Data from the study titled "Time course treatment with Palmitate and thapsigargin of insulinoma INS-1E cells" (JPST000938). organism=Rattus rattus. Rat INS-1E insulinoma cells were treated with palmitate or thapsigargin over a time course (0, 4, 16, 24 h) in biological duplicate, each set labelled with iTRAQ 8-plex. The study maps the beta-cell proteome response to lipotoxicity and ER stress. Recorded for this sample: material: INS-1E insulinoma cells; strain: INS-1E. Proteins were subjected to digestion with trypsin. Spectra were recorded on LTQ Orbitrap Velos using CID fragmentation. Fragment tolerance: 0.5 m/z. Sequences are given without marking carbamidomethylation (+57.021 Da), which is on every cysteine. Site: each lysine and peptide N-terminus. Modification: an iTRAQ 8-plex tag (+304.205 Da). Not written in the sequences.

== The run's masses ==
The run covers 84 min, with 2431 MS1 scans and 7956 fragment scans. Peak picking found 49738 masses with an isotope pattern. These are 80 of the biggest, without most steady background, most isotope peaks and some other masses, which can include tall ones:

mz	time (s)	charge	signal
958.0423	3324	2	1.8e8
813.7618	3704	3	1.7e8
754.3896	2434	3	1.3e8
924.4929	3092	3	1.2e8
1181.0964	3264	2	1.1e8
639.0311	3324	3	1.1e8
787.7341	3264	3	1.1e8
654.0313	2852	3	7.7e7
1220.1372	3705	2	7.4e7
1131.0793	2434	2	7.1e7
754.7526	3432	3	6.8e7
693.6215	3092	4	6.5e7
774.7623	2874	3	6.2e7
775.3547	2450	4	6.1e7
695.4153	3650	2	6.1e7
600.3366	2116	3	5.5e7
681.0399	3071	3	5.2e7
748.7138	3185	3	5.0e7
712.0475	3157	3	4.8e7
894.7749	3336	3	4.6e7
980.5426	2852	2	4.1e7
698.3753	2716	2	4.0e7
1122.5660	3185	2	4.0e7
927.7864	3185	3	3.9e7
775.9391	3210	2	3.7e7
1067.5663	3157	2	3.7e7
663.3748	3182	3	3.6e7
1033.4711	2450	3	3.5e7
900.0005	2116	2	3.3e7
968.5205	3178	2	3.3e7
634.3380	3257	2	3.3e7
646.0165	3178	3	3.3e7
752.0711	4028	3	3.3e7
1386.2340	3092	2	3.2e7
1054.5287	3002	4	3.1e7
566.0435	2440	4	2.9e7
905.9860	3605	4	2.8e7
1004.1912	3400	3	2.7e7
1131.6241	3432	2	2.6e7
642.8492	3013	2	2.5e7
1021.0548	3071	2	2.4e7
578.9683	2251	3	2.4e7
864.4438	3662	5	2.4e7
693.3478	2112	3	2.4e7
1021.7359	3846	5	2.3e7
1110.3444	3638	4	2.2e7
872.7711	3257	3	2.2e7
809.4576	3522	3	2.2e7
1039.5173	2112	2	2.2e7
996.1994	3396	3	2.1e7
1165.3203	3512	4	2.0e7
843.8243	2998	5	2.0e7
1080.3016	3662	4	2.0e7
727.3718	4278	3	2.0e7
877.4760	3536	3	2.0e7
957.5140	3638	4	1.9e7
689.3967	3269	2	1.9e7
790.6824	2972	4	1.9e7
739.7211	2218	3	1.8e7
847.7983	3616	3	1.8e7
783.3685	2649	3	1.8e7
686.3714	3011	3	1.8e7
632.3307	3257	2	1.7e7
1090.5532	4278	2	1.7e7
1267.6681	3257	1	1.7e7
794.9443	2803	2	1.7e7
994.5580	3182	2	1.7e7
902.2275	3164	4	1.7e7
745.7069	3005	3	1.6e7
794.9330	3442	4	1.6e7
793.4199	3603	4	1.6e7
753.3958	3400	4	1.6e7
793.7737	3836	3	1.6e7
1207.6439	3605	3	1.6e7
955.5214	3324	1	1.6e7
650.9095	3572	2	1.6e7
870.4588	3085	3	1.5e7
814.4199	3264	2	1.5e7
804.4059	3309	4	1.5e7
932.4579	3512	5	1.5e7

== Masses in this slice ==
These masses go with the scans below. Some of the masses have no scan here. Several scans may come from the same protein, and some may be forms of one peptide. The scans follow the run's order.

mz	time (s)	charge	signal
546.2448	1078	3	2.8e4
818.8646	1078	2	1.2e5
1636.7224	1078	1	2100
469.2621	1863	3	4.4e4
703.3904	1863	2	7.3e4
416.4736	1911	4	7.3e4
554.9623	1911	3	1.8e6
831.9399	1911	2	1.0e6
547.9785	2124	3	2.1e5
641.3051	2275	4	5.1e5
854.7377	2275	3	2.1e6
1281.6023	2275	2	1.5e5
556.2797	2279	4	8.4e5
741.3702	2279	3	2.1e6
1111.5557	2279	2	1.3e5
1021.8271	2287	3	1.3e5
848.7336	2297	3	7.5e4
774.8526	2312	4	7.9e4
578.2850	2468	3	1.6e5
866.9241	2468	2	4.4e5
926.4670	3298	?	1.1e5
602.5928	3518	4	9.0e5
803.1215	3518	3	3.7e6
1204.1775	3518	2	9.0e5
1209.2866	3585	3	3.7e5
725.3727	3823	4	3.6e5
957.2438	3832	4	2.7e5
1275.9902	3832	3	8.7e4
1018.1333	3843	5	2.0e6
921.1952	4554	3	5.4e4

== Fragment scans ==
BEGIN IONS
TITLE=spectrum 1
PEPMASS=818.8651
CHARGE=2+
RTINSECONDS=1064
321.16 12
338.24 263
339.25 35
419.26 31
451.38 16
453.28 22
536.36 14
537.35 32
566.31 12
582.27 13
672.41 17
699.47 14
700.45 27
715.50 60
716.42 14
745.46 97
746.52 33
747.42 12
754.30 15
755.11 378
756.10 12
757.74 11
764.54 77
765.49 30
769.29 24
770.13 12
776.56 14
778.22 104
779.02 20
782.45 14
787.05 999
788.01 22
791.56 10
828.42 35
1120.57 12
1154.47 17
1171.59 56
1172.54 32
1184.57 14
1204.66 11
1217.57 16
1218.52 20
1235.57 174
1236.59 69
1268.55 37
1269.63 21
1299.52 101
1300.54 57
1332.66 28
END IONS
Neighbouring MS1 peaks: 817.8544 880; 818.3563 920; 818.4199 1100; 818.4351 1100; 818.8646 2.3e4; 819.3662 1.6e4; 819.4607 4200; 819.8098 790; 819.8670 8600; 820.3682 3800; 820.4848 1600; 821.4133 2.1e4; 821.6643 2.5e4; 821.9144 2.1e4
Fragment assignments: 338.24 -> y2; 419.26 -> b1; 453.28 -> y3; 582.27 -> y4; 828.42 -> y6; 1184.57 -> b7; 1218.52 -> y9; 1299.52 -> b8; 1300.54 -> b8 iso1
Best candidate: NM(ox)QDM(ox)VEDYR - 0.90
Protein: Keratin, type II cytoskeletal 1 (KRT1, P04264, Homo sapiens) (or a close relative), a common contaminant

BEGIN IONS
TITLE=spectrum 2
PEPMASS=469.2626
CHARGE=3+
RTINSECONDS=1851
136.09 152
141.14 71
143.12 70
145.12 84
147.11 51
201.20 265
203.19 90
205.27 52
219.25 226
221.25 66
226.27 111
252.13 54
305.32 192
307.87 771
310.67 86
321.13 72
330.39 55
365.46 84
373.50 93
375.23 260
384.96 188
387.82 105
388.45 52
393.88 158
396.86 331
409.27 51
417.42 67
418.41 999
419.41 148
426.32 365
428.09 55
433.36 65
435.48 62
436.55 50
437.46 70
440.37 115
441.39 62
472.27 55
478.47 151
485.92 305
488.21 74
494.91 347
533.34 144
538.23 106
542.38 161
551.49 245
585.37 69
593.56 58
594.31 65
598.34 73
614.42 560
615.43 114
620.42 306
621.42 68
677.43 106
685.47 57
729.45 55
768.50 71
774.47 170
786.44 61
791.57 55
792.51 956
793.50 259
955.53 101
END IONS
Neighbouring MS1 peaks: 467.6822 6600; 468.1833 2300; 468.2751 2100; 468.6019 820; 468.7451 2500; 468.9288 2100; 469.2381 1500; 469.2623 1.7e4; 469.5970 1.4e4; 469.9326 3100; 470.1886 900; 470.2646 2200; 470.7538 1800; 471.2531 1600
Fragment assignments: 136.09 -> imm(Y); 226.27 -> y1²⁺; 307.87 -> y2²⁺; 330.39 -> b4-H2O²⁺; 365.46 -> y3²⁺; 384.96 -> y4-H2O²⁺; 387.82 -> b5-H2O²⁺; 393.88 -> y4²⁺; 396.86 -> b5²⁺; 418.41 -> b1; 419.41 -> b1 iso1; 433.36 -> y1-H2O; 437.46 -> y5²⁺; 478.47 -> b6²⁺; 485.92 -> y6-H2O²⁺; 494.91 -> y6²⁺; 533.34 -> b2; 614.42 -> y2; 615.43 -> y2 iso1; 620.42 -> b3; 621.42 -> b3 iso1; 677.43 -> b4; 729.45 -> y3; 768.50 -> y4-H2O; 774.47 -> b5-H2O; 786.44 -> y4; 792.51 -> b5; 793.50 -> b5 iso1; 955.53 -> b6
Best candidate: LN(deam)SGDYK - 0.98
Protein: Staphylococcal nuclease domain-containing protein 1 (Snd1, Q66X93, Rattus norvegicus)

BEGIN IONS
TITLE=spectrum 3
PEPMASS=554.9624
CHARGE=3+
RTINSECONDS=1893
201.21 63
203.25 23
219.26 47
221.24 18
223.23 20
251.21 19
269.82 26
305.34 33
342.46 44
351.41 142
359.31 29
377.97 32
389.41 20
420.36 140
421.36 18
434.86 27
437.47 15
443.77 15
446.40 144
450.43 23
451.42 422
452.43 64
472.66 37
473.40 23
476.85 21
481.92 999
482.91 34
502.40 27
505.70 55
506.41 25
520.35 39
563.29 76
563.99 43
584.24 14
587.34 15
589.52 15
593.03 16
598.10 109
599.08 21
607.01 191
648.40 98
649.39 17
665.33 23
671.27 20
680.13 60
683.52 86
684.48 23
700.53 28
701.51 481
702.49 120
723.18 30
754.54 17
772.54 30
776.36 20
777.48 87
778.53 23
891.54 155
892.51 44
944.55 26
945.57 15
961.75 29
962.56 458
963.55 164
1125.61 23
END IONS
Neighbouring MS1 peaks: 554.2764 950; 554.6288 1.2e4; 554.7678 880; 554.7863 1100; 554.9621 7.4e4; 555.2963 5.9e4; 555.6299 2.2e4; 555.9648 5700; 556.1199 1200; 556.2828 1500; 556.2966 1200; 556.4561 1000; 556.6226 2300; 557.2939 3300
Fragment assignments: 269.82 -> y2²⁺; 351.41 -> y3²⁺; 389.41 -> b4²⁺; 420.36 -> b1; 421.36 -> b1 iso1; 434.86 -> y5-H2O²⁺; 446.40 -> b5²⁺; 451.42 -> y1; 452.43 -> y1 iso1; 481.92 -> b6²⁺; 520.35 -> y2-H2O; 563.29 -> b7²⁺; 598.10 -> b8-H2O²⁺; 607.01 -> b8²⁺; 648.40 -> b3; 649.39 -> b3 iso1; 683.52 -> y3-H2O; 701.51 -> y3; 702.49 -> y3 iso1; 772.54 -> y4; 777.48 -> b4; 778.53 -> b4 iso1; 891.54 -> b5; 892.51 -> b5 iso1; 944.55 -> b6-H2O; 962.56 -> b6; 963.55 -> b6 iso1; 1125.61 -> b7
Best candidate: DIDENAYSK - 0.99
Protein: 26S proteasome non-ATPase regulatory subunit 2 (Psmd2, Q4FZT9, Rattus norvegicus)

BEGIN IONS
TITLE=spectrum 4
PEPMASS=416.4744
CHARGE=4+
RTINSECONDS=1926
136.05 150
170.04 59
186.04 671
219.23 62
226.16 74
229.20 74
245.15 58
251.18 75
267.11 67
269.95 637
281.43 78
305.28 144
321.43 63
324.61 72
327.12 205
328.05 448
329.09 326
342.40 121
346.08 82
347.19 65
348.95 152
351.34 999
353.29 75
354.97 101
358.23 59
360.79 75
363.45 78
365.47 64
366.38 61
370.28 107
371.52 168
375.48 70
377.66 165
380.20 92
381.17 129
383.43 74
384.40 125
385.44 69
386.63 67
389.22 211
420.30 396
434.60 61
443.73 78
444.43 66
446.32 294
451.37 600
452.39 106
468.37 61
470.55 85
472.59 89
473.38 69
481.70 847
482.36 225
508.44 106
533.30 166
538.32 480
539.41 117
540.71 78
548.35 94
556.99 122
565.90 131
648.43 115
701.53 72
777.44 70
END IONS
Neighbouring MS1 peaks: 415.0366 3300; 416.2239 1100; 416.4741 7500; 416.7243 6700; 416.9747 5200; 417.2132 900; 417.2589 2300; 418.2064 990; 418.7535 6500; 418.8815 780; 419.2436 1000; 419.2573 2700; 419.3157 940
The same neutral mass as scan 3, in a different charge state. Shared peaks include that scan's b4, b4²⁺, b5²⁺, b6²⁺, y1, y2²⁺, y3 and y3²⁺.
Fragment assignments: 136.05 -> imm(Y); 269.95 -> y2²⁺; 351.34 -> y3²⁺; 380.20 -> b4-H2O²⁺; 389.22 -> b4²⁺; 420.30 -> b1; 443.73 -> y5²⁺; 446.32 -> b5²⁺; 451.37 -> y1; 452.39 -> y1 iso1; 481.70 -> b6²⁺; 508.44 -> y6²⁺; 533.30 -> b2; 538.32 -> y2; 539.41 -> y2 iso1; 556.99 -> y7-H2O²⁺; 565.90 -> y7²⁺; 648.43 -> b3; 701.53 -> y3; 777.44 -> b4
Best candidate: DIDENAYSK - 0.99
Protein: 26S proteasome non-ATPase regulatory subunit 2 (Psmd2, Q4FZT9, Rattus norvegicus)

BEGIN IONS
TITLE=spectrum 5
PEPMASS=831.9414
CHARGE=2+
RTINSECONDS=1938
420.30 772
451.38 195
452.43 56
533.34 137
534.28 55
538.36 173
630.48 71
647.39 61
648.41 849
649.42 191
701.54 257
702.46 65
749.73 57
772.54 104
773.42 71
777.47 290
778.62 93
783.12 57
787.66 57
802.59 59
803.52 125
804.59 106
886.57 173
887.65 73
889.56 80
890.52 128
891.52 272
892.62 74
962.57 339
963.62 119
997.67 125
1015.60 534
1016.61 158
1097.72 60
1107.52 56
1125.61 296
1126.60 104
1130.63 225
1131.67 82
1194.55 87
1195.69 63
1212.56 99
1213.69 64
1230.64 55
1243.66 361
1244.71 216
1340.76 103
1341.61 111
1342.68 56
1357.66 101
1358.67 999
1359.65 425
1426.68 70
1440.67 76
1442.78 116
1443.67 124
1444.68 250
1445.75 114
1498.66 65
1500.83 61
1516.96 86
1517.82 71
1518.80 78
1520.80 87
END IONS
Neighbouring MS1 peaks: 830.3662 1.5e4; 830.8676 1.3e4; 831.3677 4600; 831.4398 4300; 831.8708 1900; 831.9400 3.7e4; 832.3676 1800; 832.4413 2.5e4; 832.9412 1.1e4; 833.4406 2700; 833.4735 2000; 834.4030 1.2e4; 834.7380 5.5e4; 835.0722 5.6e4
Same neutral mass as scan 4, in a different charge state and at about the same time. The peaks in common include scan 4's b1, b2, b3, b4, y1, y2 and y3.
Fragment assignments: 420.30 -> b1; 451.38 -> y1; 452.43 -> y1 iso1; 533.34 -> b2; 534.28 -> b2 iso1; 538.36 -> y2; 630.48 -> b3-H2O; 648.41 -> b3; 649.42 -> b3 iso1; 701.54 -> y3; 702.46 -> y3 iso1; 772.54 -> y4; 777.47 -> b4; 778.62 -> b4 iso1; 886.57 -> y5; 887.65 -> y5 iso1; 891.52 -> b5; 892.62 -> b5 iso1; 962.57 -> b6; 963.62 -> b6 iso1; 997.67 -> y6-H2O; 1015.60 -> y6; 1016.61 -> y6 iso1; 1107.52 -> b7-H2O; 1125.61 -> b7; 1126.60 -> b7 iso1; 1130.63 -> y7; 1131.67 -> y7 iso1; 1194.55 -> b8-H2O; 1212.56 -> b8; 1213.69 -> b8 iso1; 1243.66 -> y8; 1244.71 -> y8 iso1
Best candidate: DIDENAYSK - 0.99
Protein: 26S proteasome non-ATPase regulatory subunit 2 (Psmd2, Q4FZT9, Rattus norvegicus)

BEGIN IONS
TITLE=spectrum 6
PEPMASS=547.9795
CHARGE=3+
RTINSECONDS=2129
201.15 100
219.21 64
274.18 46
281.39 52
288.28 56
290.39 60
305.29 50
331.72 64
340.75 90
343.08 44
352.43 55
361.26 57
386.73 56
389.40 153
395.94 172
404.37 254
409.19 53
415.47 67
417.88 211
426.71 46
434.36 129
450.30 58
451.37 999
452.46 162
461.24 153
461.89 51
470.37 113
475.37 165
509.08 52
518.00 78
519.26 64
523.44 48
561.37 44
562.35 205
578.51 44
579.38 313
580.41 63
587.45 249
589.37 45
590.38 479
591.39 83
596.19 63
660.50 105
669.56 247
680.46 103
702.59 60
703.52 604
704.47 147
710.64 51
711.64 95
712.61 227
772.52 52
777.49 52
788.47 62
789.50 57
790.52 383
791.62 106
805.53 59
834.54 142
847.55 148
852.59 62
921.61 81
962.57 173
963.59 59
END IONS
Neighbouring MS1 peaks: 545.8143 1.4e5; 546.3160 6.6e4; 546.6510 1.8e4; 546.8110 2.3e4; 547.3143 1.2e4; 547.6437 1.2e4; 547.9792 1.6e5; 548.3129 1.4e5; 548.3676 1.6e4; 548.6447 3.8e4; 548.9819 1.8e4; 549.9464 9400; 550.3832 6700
Fragment assignments: 290.39 -> y2²⁺; 340.75 -> y3²⁺; 395.94 -> b5²⁺; 404.37 -> b1; 417.88 -> y5-H2O²⁺; 426.71 -> y5²⁺; 434.36 -> y1-NH3; 451.37 -> y1; 452.46 -> y1 iso1; 470.37 -> y6²⁺; 475.37 -> b2; 561.37 -> y2-H2O; 562.35 -> a3 or y2-NH3; 579.38 -> y2; 580.41 -> y2 iso1; 587.45 -> b9-H2O²⁺; 590.38 -> b3; 591.39 -> b3 iso1; 680.46 -> y3; 703.52 -> b4; 704.47 -> b4 iso1; 772.52 -> b5-H2O; 777.49 -> y4-H2O; 790.52 -> b5; 791.62 -> b5 iso1; 834.54 -> y5-H2O; 847.55 -> b6; 852.59 -> y5; 962.57 -> b7; 963.59 -> b7 iso1
Best candidate: VADISGDTQK - 0.99
Protein: Staphylococcal nuclease domain-containing protein 1 (Snd1, Q66X93, Rattus norvegicus)

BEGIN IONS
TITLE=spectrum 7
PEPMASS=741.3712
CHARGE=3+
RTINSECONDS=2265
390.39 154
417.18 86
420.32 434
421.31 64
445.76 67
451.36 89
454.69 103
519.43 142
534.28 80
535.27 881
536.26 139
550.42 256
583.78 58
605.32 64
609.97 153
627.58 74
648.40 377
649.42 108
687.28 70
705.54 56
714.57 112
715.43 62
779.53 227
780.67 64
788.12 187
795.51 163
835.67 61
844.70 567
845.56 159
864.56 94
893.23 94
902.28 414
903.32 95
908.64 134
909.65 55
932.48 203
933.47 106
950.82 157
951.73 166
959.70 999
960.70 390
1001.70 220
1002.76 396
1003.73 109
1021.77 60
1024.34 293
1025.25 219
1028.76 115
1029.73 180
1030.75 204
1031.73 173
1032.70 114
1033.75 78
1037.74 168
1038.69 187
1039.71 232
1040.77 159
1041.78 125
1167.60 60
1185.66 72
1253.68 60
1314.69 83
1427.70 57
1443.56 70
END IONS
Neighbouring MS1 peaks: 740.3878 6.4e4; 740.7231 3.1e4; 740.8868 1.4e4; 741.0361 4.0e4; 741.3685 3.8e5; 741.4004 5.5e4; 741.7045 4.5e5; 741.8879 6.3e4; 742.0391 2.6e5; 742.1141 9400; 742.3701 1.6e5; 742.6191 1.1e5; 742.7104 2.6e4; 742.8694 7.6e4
Fragment assignments: 390.39 -> y4²⁺; 420.32 -> b1; 421.31 -> b1 iso1; 519.43 -> y6²⁺; 535.27 -> b2; 536.26 -> b2 iso1; 583.78 -> y7²⁺; 627.58 -> y8²⁺; 648.40 -> b3; 649.42 -> b3 iso1; 714.57 -> y10²⁺; 779.53 -> y4; 780.67 -> y4 iso1; 788.12 -> y11²⁺; 795.51 -> b4; 835.67 -> y12-H2O²⁺; 844.70 -> y12²⁺; 864.56 -> b5-H2O; 893.23 -> y13-H2O²⁺; 902.28 -> y13²⁺; 908.64 -> y5; 909.65 -> y5 iso1; 1037.74 -> y6; 1167.60 -> b8-H2O; 1185.66 -> b8; 1253.68 -> y8; 1314.69 -> b9; 1427.70 -> y10; 1443.56 -> b10
Best candidate: DDIFSSSEEEGKDR - 0.99
Protein: Emerin (Emd, Q63190, Rattus norvegicus)

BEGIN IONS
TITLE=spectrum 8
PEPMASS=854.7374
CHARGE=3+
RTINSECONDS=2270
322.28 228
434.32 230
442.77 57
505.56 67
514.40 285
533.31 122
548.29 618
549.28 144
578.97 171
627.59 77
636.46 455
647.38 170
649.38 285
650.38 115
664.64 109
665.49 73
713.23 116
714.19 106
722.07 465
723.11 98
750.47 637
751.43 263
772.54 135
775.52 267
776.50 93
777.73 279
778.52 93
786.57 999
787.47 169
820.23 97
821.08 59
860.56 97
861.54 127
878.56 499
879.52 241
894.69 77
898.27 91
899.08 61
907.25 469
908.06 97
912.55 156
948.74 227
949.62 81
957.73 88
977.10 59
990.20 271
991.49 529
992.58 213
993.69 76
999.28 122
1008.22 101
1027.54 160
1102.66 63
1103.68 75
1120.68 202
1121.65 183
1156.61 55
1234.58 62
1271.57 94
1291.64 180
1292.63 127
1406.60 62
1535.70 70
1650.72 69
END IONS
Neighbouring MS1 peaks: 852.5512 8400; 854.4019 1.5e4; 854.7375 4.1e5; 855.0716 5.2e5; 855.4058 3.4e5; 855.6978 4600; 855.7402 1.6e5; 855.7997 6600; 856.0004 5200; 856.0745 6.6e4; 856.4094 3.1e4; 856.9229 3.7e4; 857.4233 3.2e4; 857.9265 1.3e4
Fragment assignments: 322.28 -> y2; 434.32 -> b1; 514.40 -> b6²⁺; 533.31 -> b2; 548.29 -> y4; 549.28 -> y4 iso1; 578.97 -> b7²⁺; 636.46 -> b8²⁺; 647.38 -> b3; 649.38 -> y5; 650.38 -> y5 iso1; 722.07 -> b10²⁺; 750.47 -> y6; 751.43 -> y6 iso1; 775.52 -> b4; 776.50 -> b4 iso1; 786.57 -> b11²⁺; 860.56 -> y7-H2O; 861.54 -> y7-NH3; 878.56 -> y7; 879.52 -> y7 iso1; 907.25 -> b13²⁺; 912.55 -> b5; 948.74 -> b14-H2O²⁺; 957.73 -> b14²⁺; 991.49 -> y8; 992.58 -> y8 iso1; 1008.22 -> b15²⁺; 1027.54 -> b6; 1102.66 -> y9-H2O; 1103.68 -> y9-NH3; 1120.68 -> y9; 1156.61 -> b7; 1234.58 -> y10; 1271.57 -> b8; 1291.64 -> y11; 1292.63 -> y11 iso1; 1406.60 -> y12; 1535.70 -> y13; 1650.72 -> y14
Best candidate: EVNQHDEDGNELQTTPEFR - 0.99
Protein: Protein CUSTOS (Custos, Q5I034, Rattus norvegicus)

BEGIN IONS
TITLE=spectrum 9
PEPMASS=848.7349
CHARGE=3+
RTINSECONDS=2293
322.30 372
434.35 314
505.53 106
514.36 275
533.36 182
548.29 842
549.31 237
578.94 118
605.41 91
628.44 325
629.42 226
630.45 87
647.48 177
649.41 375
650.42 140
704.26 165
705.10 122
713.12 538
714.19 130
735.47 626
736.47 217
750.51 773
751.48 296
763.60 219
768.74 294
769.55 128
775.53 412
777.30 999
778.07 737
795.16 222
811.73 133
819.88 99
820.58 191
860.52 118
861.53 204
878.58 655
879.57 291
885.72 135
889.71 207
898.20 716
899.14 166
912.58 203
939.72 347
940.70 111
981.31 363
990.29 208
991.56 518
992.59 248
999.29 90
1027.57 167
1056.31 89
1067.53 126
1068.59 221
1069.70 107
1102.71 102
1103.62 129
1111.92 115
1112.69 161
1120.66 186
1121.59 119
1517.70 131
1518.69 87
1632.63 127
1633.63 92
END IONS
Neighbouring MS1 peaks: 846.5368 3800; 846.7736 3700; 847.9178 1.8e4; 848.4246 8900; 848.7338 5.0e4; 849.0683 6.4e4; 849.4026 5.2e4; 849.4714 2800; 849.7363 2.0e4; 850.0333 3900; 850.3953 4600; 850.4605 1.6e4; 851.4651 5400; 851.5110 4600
Compared with scan 8, this peptide measures about 18.01 Da lighter. Shared peaks include that scan's b7²⁺, y2, y4, y5, y6, y7, y8 and y9. Shifted by that mass, divided by the ion's charge: that scan's b10²⁺ to 713.12, b11²⁺ to 777.30, b13²⁺ to 898.20, b15²⁺ to 999.29, y13 to 1517.70.
Fragment assignments: 322.30 -> y2; 434.35 -> b1; 514.36 -> b6²⁺; 533.36 -> b2; 548.29 -> y4; 549.31 -> y4 iso1; 578.94 -> b7²⁺; 647.48 -> b3; 649.41 -> y5; 650.42 -> y5 iso1; 713.12 -> b10²⁺; 750.51 -> y6; 751.48 -> y6 iso1; 775.53 -> b4; 777.30 -> b11²⁺; 860.52 -> y7-H2O; 861.53 -> y7-NH3; 878.58 -> y7; 879.57 -> y7 iso1; 885.72 -> y15²⁺; 898.20 -> b13²⁺; 912.58 -> b5; 939.72 -> b14-H2O²⁺; 990.29 -> b15-H2O²⁺; 991.56 -> y8; 992.59 -> y8 iso1; 999.29 -> b15²⁺; 1027.57 -> b6; 1056.31 -> y18²⁺; 1120.66 -> y9; 1121.59 -> y9 iso1; 1517.70 -> y13; 1518.69 -> y13 iso1
Best candidate: EVNQHDED(-h2o)GNELQTTPEFR - 0.65 / EVNQHDE(-h2o)DGNELQTTPEFR - 0.20 / something unlisted - 0.15
Localization is not certain.
Protein: Protein CUSTOS (Custos, Q5I034, Rattus norvegicus), if the peptide is right

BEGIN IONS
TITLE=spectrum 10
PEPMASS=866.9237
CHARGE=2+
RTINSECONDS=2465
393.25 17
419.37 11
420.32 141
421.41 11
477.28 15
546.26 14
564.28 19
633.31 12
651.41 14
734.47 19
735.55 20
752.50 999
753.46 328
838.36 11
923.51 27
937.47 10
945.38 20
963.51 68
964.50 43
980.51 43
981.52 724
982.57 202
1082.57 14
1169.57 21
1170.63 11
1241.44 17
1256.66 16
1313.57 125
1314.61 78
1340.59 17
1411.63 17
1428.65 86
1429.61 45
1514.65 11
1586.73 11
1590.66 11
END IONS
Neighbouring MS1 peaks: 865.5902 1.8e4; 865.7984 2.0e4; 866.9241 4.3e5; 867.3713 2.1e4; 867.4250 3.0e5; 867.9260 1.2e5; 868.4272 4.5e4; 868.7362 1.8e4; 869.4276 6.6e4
Fragment assignments: 393.25 -> y3; 420.32 -> b1; 421.41 -> b1 iso1; 735.55 -> y6-NH3; 752.50 -> y6; 753.46 -> y6 iso1; 981.52 -> y8; 982.57 -> y8 iso1; 1169.57 -> y10; 1170.63 -> y10 iso1; 1313.57 -> y12; 1314.61 -> y12 iso1
Best candidate: DGSSTNDPYVAFR - 0.99
Protein: Enhancer of polycomb homolog (Epc1, A0A8I6GEL3, Rattus norvegicus)

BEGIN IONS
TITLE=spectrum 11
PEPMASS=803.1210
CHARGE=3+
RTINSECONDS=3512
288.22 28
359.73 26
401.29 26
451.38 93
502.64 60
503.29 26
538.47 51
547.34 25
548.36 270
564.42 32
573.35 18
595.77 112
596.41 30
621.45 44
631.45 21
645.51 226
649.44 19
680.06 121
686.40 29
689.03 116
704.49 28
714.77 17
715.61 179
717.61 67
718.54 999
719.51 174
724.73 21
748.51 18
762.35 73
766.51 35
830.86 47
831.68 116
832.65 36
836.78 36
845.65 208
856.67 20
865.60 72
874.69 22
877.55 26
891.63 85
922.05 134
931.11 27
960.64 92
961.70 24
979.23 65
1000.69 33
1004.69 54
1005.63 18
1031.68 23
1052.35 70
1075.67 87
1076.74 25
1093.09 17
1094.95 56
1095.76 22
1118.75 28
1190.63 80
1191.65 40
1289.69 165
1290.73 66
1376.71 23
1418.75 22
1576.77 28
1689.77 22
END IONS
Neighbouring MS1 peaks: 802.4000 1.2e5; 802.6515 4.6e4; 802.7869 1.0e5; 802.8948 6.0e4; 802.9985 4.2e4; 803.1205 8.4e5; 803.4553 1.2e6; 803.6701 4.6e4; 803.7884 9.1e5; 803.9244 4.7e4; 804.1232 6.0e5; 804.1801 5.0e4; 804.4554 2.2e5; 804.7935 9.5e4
Fragment assignments: 359.73 -> y4²⁺; 451.38 -> y1; 503.29 -> b2-H2O; 547.34 -> y2-NH3; 564.42 -> y2; 595.77 -> b9²⁺; 621.45 -> y3; 631.45 -> b4-H2O; 645.51 -> b10²⁺; 649.44 -> b4; 680.06 -> b11-H2O²⁺; 689.03 -> b11²⁺; 715.61 -> b12-H2O²⁺; 718.54 -> y4; 719.51 -> y4 iso1; 762.35 -> b5; 831.68 -> y5; 832.65 -> y5 iso1; 845.65 -> b14²⁺; 891.63 -> b6; 960.64 -> y6; 961.70 -> y6 iso1; 979.23 -> b17²⁺; 1004.69 -> b7; 1005.63 -> b7 iso1; 1031.68 -> y7; 1075.67 -> b8; 1076.74 -> b8 iso1; 1118.75 -> y8; 1190.63 -> b9; 1191.65 -> b9 iso1; 1289.69 -> b10; 1290.73 -> b10 iso1; 1376.71 -> b11; 1576.77 -> b13
Best candidate: SEGALELADVSAELPGLK - 0.99
Protein: tRNA (cytosine(34)-C(5))-methyltransferase (Nsun2, D4A3S8, Rattus norvegicus)

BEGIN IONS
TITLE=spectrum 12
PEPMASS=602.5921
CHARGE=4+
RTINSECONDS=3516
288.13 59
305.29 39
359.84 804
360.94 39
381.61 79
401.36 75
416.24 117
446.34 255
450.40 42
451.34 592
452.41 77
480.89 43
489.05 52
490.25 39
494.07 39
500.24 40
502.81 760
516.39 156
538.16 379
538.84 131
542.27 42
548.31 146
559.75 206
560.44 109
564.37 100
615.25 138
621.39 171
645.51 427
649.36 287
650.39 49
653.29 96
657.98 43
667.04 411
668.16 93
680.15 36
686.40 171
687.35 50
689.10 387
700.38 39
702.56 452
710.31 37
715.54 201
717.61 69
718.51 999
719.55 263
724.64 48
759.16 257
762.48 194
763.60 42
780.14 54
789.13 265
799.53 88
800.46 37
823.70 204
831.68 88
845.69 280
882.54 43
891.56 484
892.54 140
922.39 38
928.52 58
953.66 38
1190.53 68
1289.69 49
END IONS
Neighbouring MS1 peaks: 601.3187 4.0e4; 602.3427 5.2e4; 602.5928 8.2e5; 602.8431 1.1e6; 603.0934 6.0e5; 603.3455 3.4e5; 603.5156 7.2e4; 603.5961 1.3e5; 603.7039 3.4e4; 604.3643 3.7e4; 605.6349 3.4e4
Same neutral mass as scan 11, in a different charge state and at about the same time. The peaks in common include scan 11's b10²⁺, b11²⁺, b14²⁺, y1, y2, y4, y4²⁺ and y5.
Fragment assignments: 359.84 -> y4²⁺; 416.24 -> y5²⁺; 446.34 -> b6²⁺; 451.34 -> y1; 452.41 -> y1 iso1; 480.89 -> y6²⁺; 502.81 -> b7²⁺; 516.39 -> y7²⁺; 564.37 -> y2; 621.39 -> y3 or a4; 645.51 -> b10²⁺; 649.36 -> b4; 650.39 -> b4 iso1; 657.98 -> y10-H2O²⁺; 667.04 -> y10²⁺; 689.10 -> b11²⁺; 702.56 -> y11²⁺; 715.54 -> b12-H2O²⁺; 718.51 -> y4; 719.55 -> y4 iso1; 724.64 -> b12²⁺; 759.16 -> y12²⁺; 762.48 -> b5; 763.60 -> b5 iso1; 789.13 -> b13²⁺; 823.70 -> y13²⁺; 831.68 -> y5; 845.69 -> b14²⁺; 891.56 -> b6; 892.54 -> b6 iso1; 1190.53 -> b9; 1289.69 -> b10
Best candidate: SEGALELADVSAELPGLK - 0.99
Protein: tRNA (cytosine(34)-C(5))-methyltransferase (Nsun2, D4A3S8, Rattus norvegicus)

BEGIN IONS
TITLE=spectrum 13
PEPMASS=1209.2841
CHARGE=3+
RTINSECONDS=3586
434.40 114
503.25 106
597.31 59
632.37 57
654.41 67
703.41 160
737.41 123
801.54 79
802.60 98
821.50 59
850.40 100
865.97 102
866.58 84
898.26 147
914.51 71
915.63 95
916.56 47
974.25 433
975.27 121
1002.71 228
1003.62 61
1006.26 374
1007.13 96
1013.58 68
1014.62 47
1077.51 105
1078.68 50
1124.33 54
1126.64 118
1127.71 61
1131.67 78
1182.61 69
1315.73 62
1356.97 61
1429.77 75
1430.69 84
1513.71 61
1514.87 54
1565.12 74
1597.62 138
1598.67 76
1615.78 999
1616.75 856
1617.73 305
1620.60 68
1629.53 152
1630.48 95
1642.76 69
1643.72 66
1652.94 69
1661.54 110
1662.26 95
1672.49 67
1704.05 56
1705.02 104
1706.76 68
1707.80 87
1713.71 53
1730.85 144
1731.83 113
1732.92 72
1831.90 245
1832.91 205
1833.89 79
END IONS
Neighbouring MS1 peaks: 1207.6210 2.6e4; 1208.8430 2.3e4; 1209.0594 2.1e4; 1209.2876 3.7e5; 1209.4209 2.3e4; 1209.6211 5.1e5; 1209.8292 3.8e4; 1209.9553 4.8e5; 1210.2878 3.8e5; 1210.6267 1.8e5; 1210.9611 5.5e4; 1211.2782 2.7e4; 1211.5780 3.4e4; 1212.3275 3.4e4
Fragment assignments: none made
Best candidate: no peptide assigned

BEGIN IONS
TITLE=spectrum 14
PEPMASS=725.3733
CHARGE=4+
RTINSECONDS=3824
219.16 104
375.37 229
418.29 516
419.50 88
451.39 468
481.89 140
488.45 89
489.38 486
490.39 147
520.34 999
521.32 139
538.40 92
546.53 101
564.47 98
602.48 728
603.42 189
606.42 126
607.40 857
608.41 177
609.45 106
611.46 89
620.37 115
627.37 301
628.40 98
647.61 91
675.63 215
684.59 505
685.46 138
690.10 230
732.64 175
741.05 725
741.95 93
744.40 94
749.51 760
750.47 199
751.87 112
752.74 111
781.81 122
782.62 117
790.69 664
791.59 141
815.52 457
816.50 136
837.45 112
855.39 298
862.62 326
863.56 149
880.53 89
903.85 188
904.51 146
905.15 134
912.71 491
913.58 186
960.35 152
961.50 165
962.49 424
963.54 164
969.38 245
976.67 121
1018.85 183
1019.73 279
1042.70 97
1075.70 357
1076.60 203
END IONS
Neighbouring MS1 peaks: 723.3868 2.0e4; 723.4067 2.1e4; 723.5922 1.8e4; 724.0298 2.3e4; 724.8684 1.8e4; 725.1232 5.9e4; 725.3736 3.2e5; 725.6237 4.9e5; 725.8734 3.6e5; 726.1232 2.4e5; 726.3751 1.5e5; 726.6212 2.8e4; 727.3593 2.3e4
Fragment assignments: none made
Best candidate: no reliable match

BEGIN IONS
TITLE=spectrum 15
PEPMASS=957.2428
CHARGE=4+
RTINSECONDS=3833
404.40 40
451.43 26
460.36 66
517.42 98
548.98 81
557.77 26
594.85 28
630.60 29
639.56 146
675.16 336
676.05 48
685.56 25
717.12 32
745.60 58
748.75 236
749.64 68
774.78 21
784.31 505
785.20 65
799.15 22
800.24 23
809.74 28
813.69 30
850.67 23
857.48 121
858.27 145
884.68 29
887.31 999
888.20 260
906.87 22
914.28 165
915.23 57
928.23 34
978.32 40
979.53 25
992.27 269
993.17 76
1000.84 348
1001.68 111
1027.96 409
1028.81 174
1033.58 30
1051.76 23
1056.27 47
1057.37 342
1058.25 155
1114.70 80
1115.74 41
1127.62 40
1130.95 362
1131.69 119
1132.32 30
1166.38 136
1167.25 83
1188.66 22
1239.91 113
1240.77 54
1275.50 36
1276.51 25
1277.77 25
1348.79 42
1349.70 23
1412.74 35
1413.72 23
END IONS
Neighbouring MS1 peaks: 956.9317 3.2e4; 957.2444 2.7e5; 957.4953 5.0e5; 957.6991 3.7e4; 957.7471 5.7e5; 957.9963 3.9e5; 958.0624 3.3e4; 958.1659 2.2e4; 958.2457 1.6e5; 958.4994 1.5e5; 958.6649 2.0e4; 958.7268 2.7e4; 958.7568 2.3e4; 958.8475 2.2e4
Fragment assignments: 404.40 -> b1; 460.36 -> y4; 517.42 -> b2; 594.85 -> y11²⁺; 639.56 -> b9²⁺; 685.56 -> b4; 745.60 -> y7; 813.69 -> b5; 857.48 -> b13²⁺; 884.68 -> b6; 887.31 -> y16²⁺; 914.28 -> b14²⁺; 1000.84 -> y18²⁺; 1027.96 -> b16²⁺; 1057.37 -> y19²⁺; 1114.70 -> b8; 1115.74 -> b8 iso1; 1130.95 -> y20²⁺; 1166.38 -> y21²⁺; 1188.66 -> y11; 1239.91 -> y22²⁺; 1277.77 -> b9; 1348.79 -> b10; 1349.70 -> b10 iso1
Best candidate: VLPAQATEYAFAFIQVPQDEDARTDAVDSVVR - 0.99
Protein: Staphylococcal nuclease domain-containing protein 1 (Snd1, Q66X93, Rattus norvegicus)

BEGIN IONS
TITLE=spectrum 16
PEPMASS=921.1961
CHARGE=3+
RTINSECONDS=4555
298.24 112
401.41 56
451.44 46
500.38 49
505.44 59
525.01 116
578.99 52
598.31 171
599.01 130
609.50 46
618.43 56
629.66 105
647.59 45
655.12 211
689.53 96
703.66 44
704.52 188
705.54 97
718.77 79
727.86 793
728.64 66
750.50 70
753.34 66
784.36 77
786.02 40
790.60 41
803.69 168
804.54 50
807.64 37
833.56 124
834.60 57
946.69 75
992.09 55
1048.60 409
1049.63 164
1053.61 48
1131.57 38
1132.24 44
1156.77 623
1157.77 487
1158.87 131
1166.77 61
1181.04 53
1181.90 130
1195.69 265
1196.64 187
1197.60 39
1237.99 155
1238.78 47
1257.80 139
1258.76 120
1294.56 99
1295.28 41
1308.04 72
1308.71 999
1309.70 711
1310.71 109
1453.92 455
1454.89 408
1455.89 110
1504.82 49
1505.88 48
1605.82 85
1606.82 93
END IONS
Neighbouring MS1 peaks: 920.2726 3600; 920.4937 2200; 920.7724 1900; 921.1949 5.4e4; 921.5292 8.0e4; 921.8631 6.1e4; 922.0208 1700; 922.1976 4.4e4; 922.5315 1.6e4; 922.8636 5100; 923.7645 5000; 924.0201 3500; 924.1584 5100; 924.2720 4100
Fragment assignments: 401.41 -> y3; 500.38 -> y4; 505.44 -> b2; 525.01 -> b7²⁺; 578.99 -> y10²⁺; 598.31 -> b8²⁺; 618.43 -> b3; 629.66 -> y11²⁺; 647.59 -> y5; 655.12 -> b9²⁺; 689.53 -> b4; 704.52 -> y6; 705.54 -> y6 iso1; 727.86 -> y13²⁺; 790.60 -> b5; 803.69 -> b12²⁺; 833.56 -> y7; 834.60 -> y7 iso1; 946.69 -> y8; 1048.60 -> b7; 1049.63 -> b7 iso1; 1131.57 -> b18²⁺; 1156.77 -> y10; 1157.77 -> y10 iso1; 1195.69 -> b8; 1196.64 -> b8 iso1; 1237.99 -> b20²⁺; 1257.80 -> y11; 1258.76 -> y11 iso1; 1294.56 -> b21²⁺; 1308.71 -> b9; 1309.70 -> b9 iso1; 1453.92 -> y13; 1454.89 -> y13 iso1; 1504.82 -> b11; 1505.88 -> b11 iso1; 1605.82 -> b12; 1606.82 -> b12 iso1
Best candidate: AELATEEFLPVTPILEGFVILR - 0.99
Protein: 26S proteasome non-ATPase regulatory subunit 2 (Psmd2, Q4FZT9, Rattus norvegicus)

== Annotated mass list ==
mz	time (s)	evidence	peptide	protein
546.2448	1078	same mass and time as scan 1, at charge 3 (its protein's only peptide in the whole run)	NM(ox)QDM(ox)VEDYR	KRT1 of Homo sapiens (or a close relative), a contaminant (rests on one peptide)
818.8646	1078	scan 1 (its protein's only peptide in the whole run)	NM(ox)QDM(ox)VEDYR	KRT1 of Homo sapiens (or a close relative), a contaminant (rests on one peptide)
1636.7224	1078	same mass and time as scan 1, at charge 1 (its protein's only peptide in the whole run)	NM(ox)QDM(ox)VEDYR	KRT1 of Homo sapiens (or a close relative), a contaminant (rests on one peptide)
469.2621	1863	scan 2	LN(deam)SGDYK	Snd1
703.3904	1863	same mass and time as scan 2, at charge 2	LN(deam)SGDYK	Snd1
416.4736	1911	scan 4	DIDENAYSK	Psmd2
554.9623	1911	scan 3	DIDENAYSK	Psmd2
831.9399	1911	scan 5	DIDENAYSK	Psmd2
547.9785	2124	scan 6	VADISGDTQK	Snd1
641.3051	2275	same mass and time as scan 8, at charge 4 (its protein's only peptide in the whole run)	EVNQHDEDGNELQTTPEFR	Custos (rests on one peptide)
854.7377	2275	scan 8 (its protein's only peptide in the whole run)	EVNQHDEDGNELQTTPEFR	Custos (rests on one peptide)
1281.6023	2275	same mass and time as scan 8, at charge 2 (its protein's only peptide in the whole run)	EVNQHDEDGNELQTTPEFR	Custos (rests on one peptide)
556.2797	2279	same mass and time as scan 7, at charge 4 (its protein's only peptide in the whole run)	DDIFSSSEEEGKDR	Emd (rests on one peptide)
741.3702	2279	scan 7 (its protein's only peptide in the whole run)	DDIFSSSEEEGKDR	Emd (rests on one peptide)
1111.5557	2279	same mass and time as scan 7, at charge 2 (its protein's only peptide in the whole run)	DDIFSSSEEEGKDR	Emd (rests on one peptide)
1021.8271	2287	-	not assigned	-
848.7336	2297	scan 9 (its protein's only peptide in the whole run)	EVNQHDED(-h2o)GNELQTTPEFR (uncertain)	Custos, if the peptide is right (rests on one peptide)
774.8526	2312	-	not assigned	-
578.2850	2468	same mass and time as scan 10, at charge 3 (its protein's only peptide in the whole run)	DGSSTNDPYVAFR	Epc1 (rests on one peptide)
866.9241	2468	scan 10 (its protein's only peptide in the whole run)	DGSSTNDPYVAFR	Epc1 (rests on one peptide)
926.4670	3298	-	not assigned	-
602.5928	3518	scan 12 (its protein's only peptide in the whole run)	SEGALELADVSAELPGLK	Nsun2 (rests on one peptide)
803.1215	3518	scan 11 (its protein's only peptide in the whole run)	SEGALELADVSAELPGLK	Nsun2 (rests on one peptide)
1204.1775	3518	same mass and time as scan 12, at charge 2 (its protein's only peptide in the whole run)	SEGALELADVSAELPGLK	Nsun2 (rests on one peptide)
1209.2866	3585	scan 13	not assigned	-
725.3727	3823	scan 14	not assigned	-
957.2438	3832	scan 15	VLPAQATEYAFAFIQVPQDEDARTDAVDSVVR	Snd1
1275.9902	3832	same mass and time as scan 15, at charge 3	VLPAQATEYAFAFIQVPQDEDARTDAVDSVVR	Snd1
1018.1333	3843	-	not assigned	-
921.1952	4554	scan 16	AELATEEFLPVTPILEGFVILR	Psmd2

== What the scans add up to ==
- Scans 2, 6 and 15: 3 peptides of Staphylococcal nuclease domain-containing protein 1 (Snd1, Q66X93, Rattus norvegicus). These scans cover residues 359-365, 503-512 and 787-818 of its 909 residues.
- Scans 3, 4, 5 and 16: 2 peptides of 26S proteasome non-ATPase regulatory subunit 2 (Psmd2, Q4FZT9, Rattus norvegicus). These scans cover residues 220-228 and 880-901 of its 908 residues.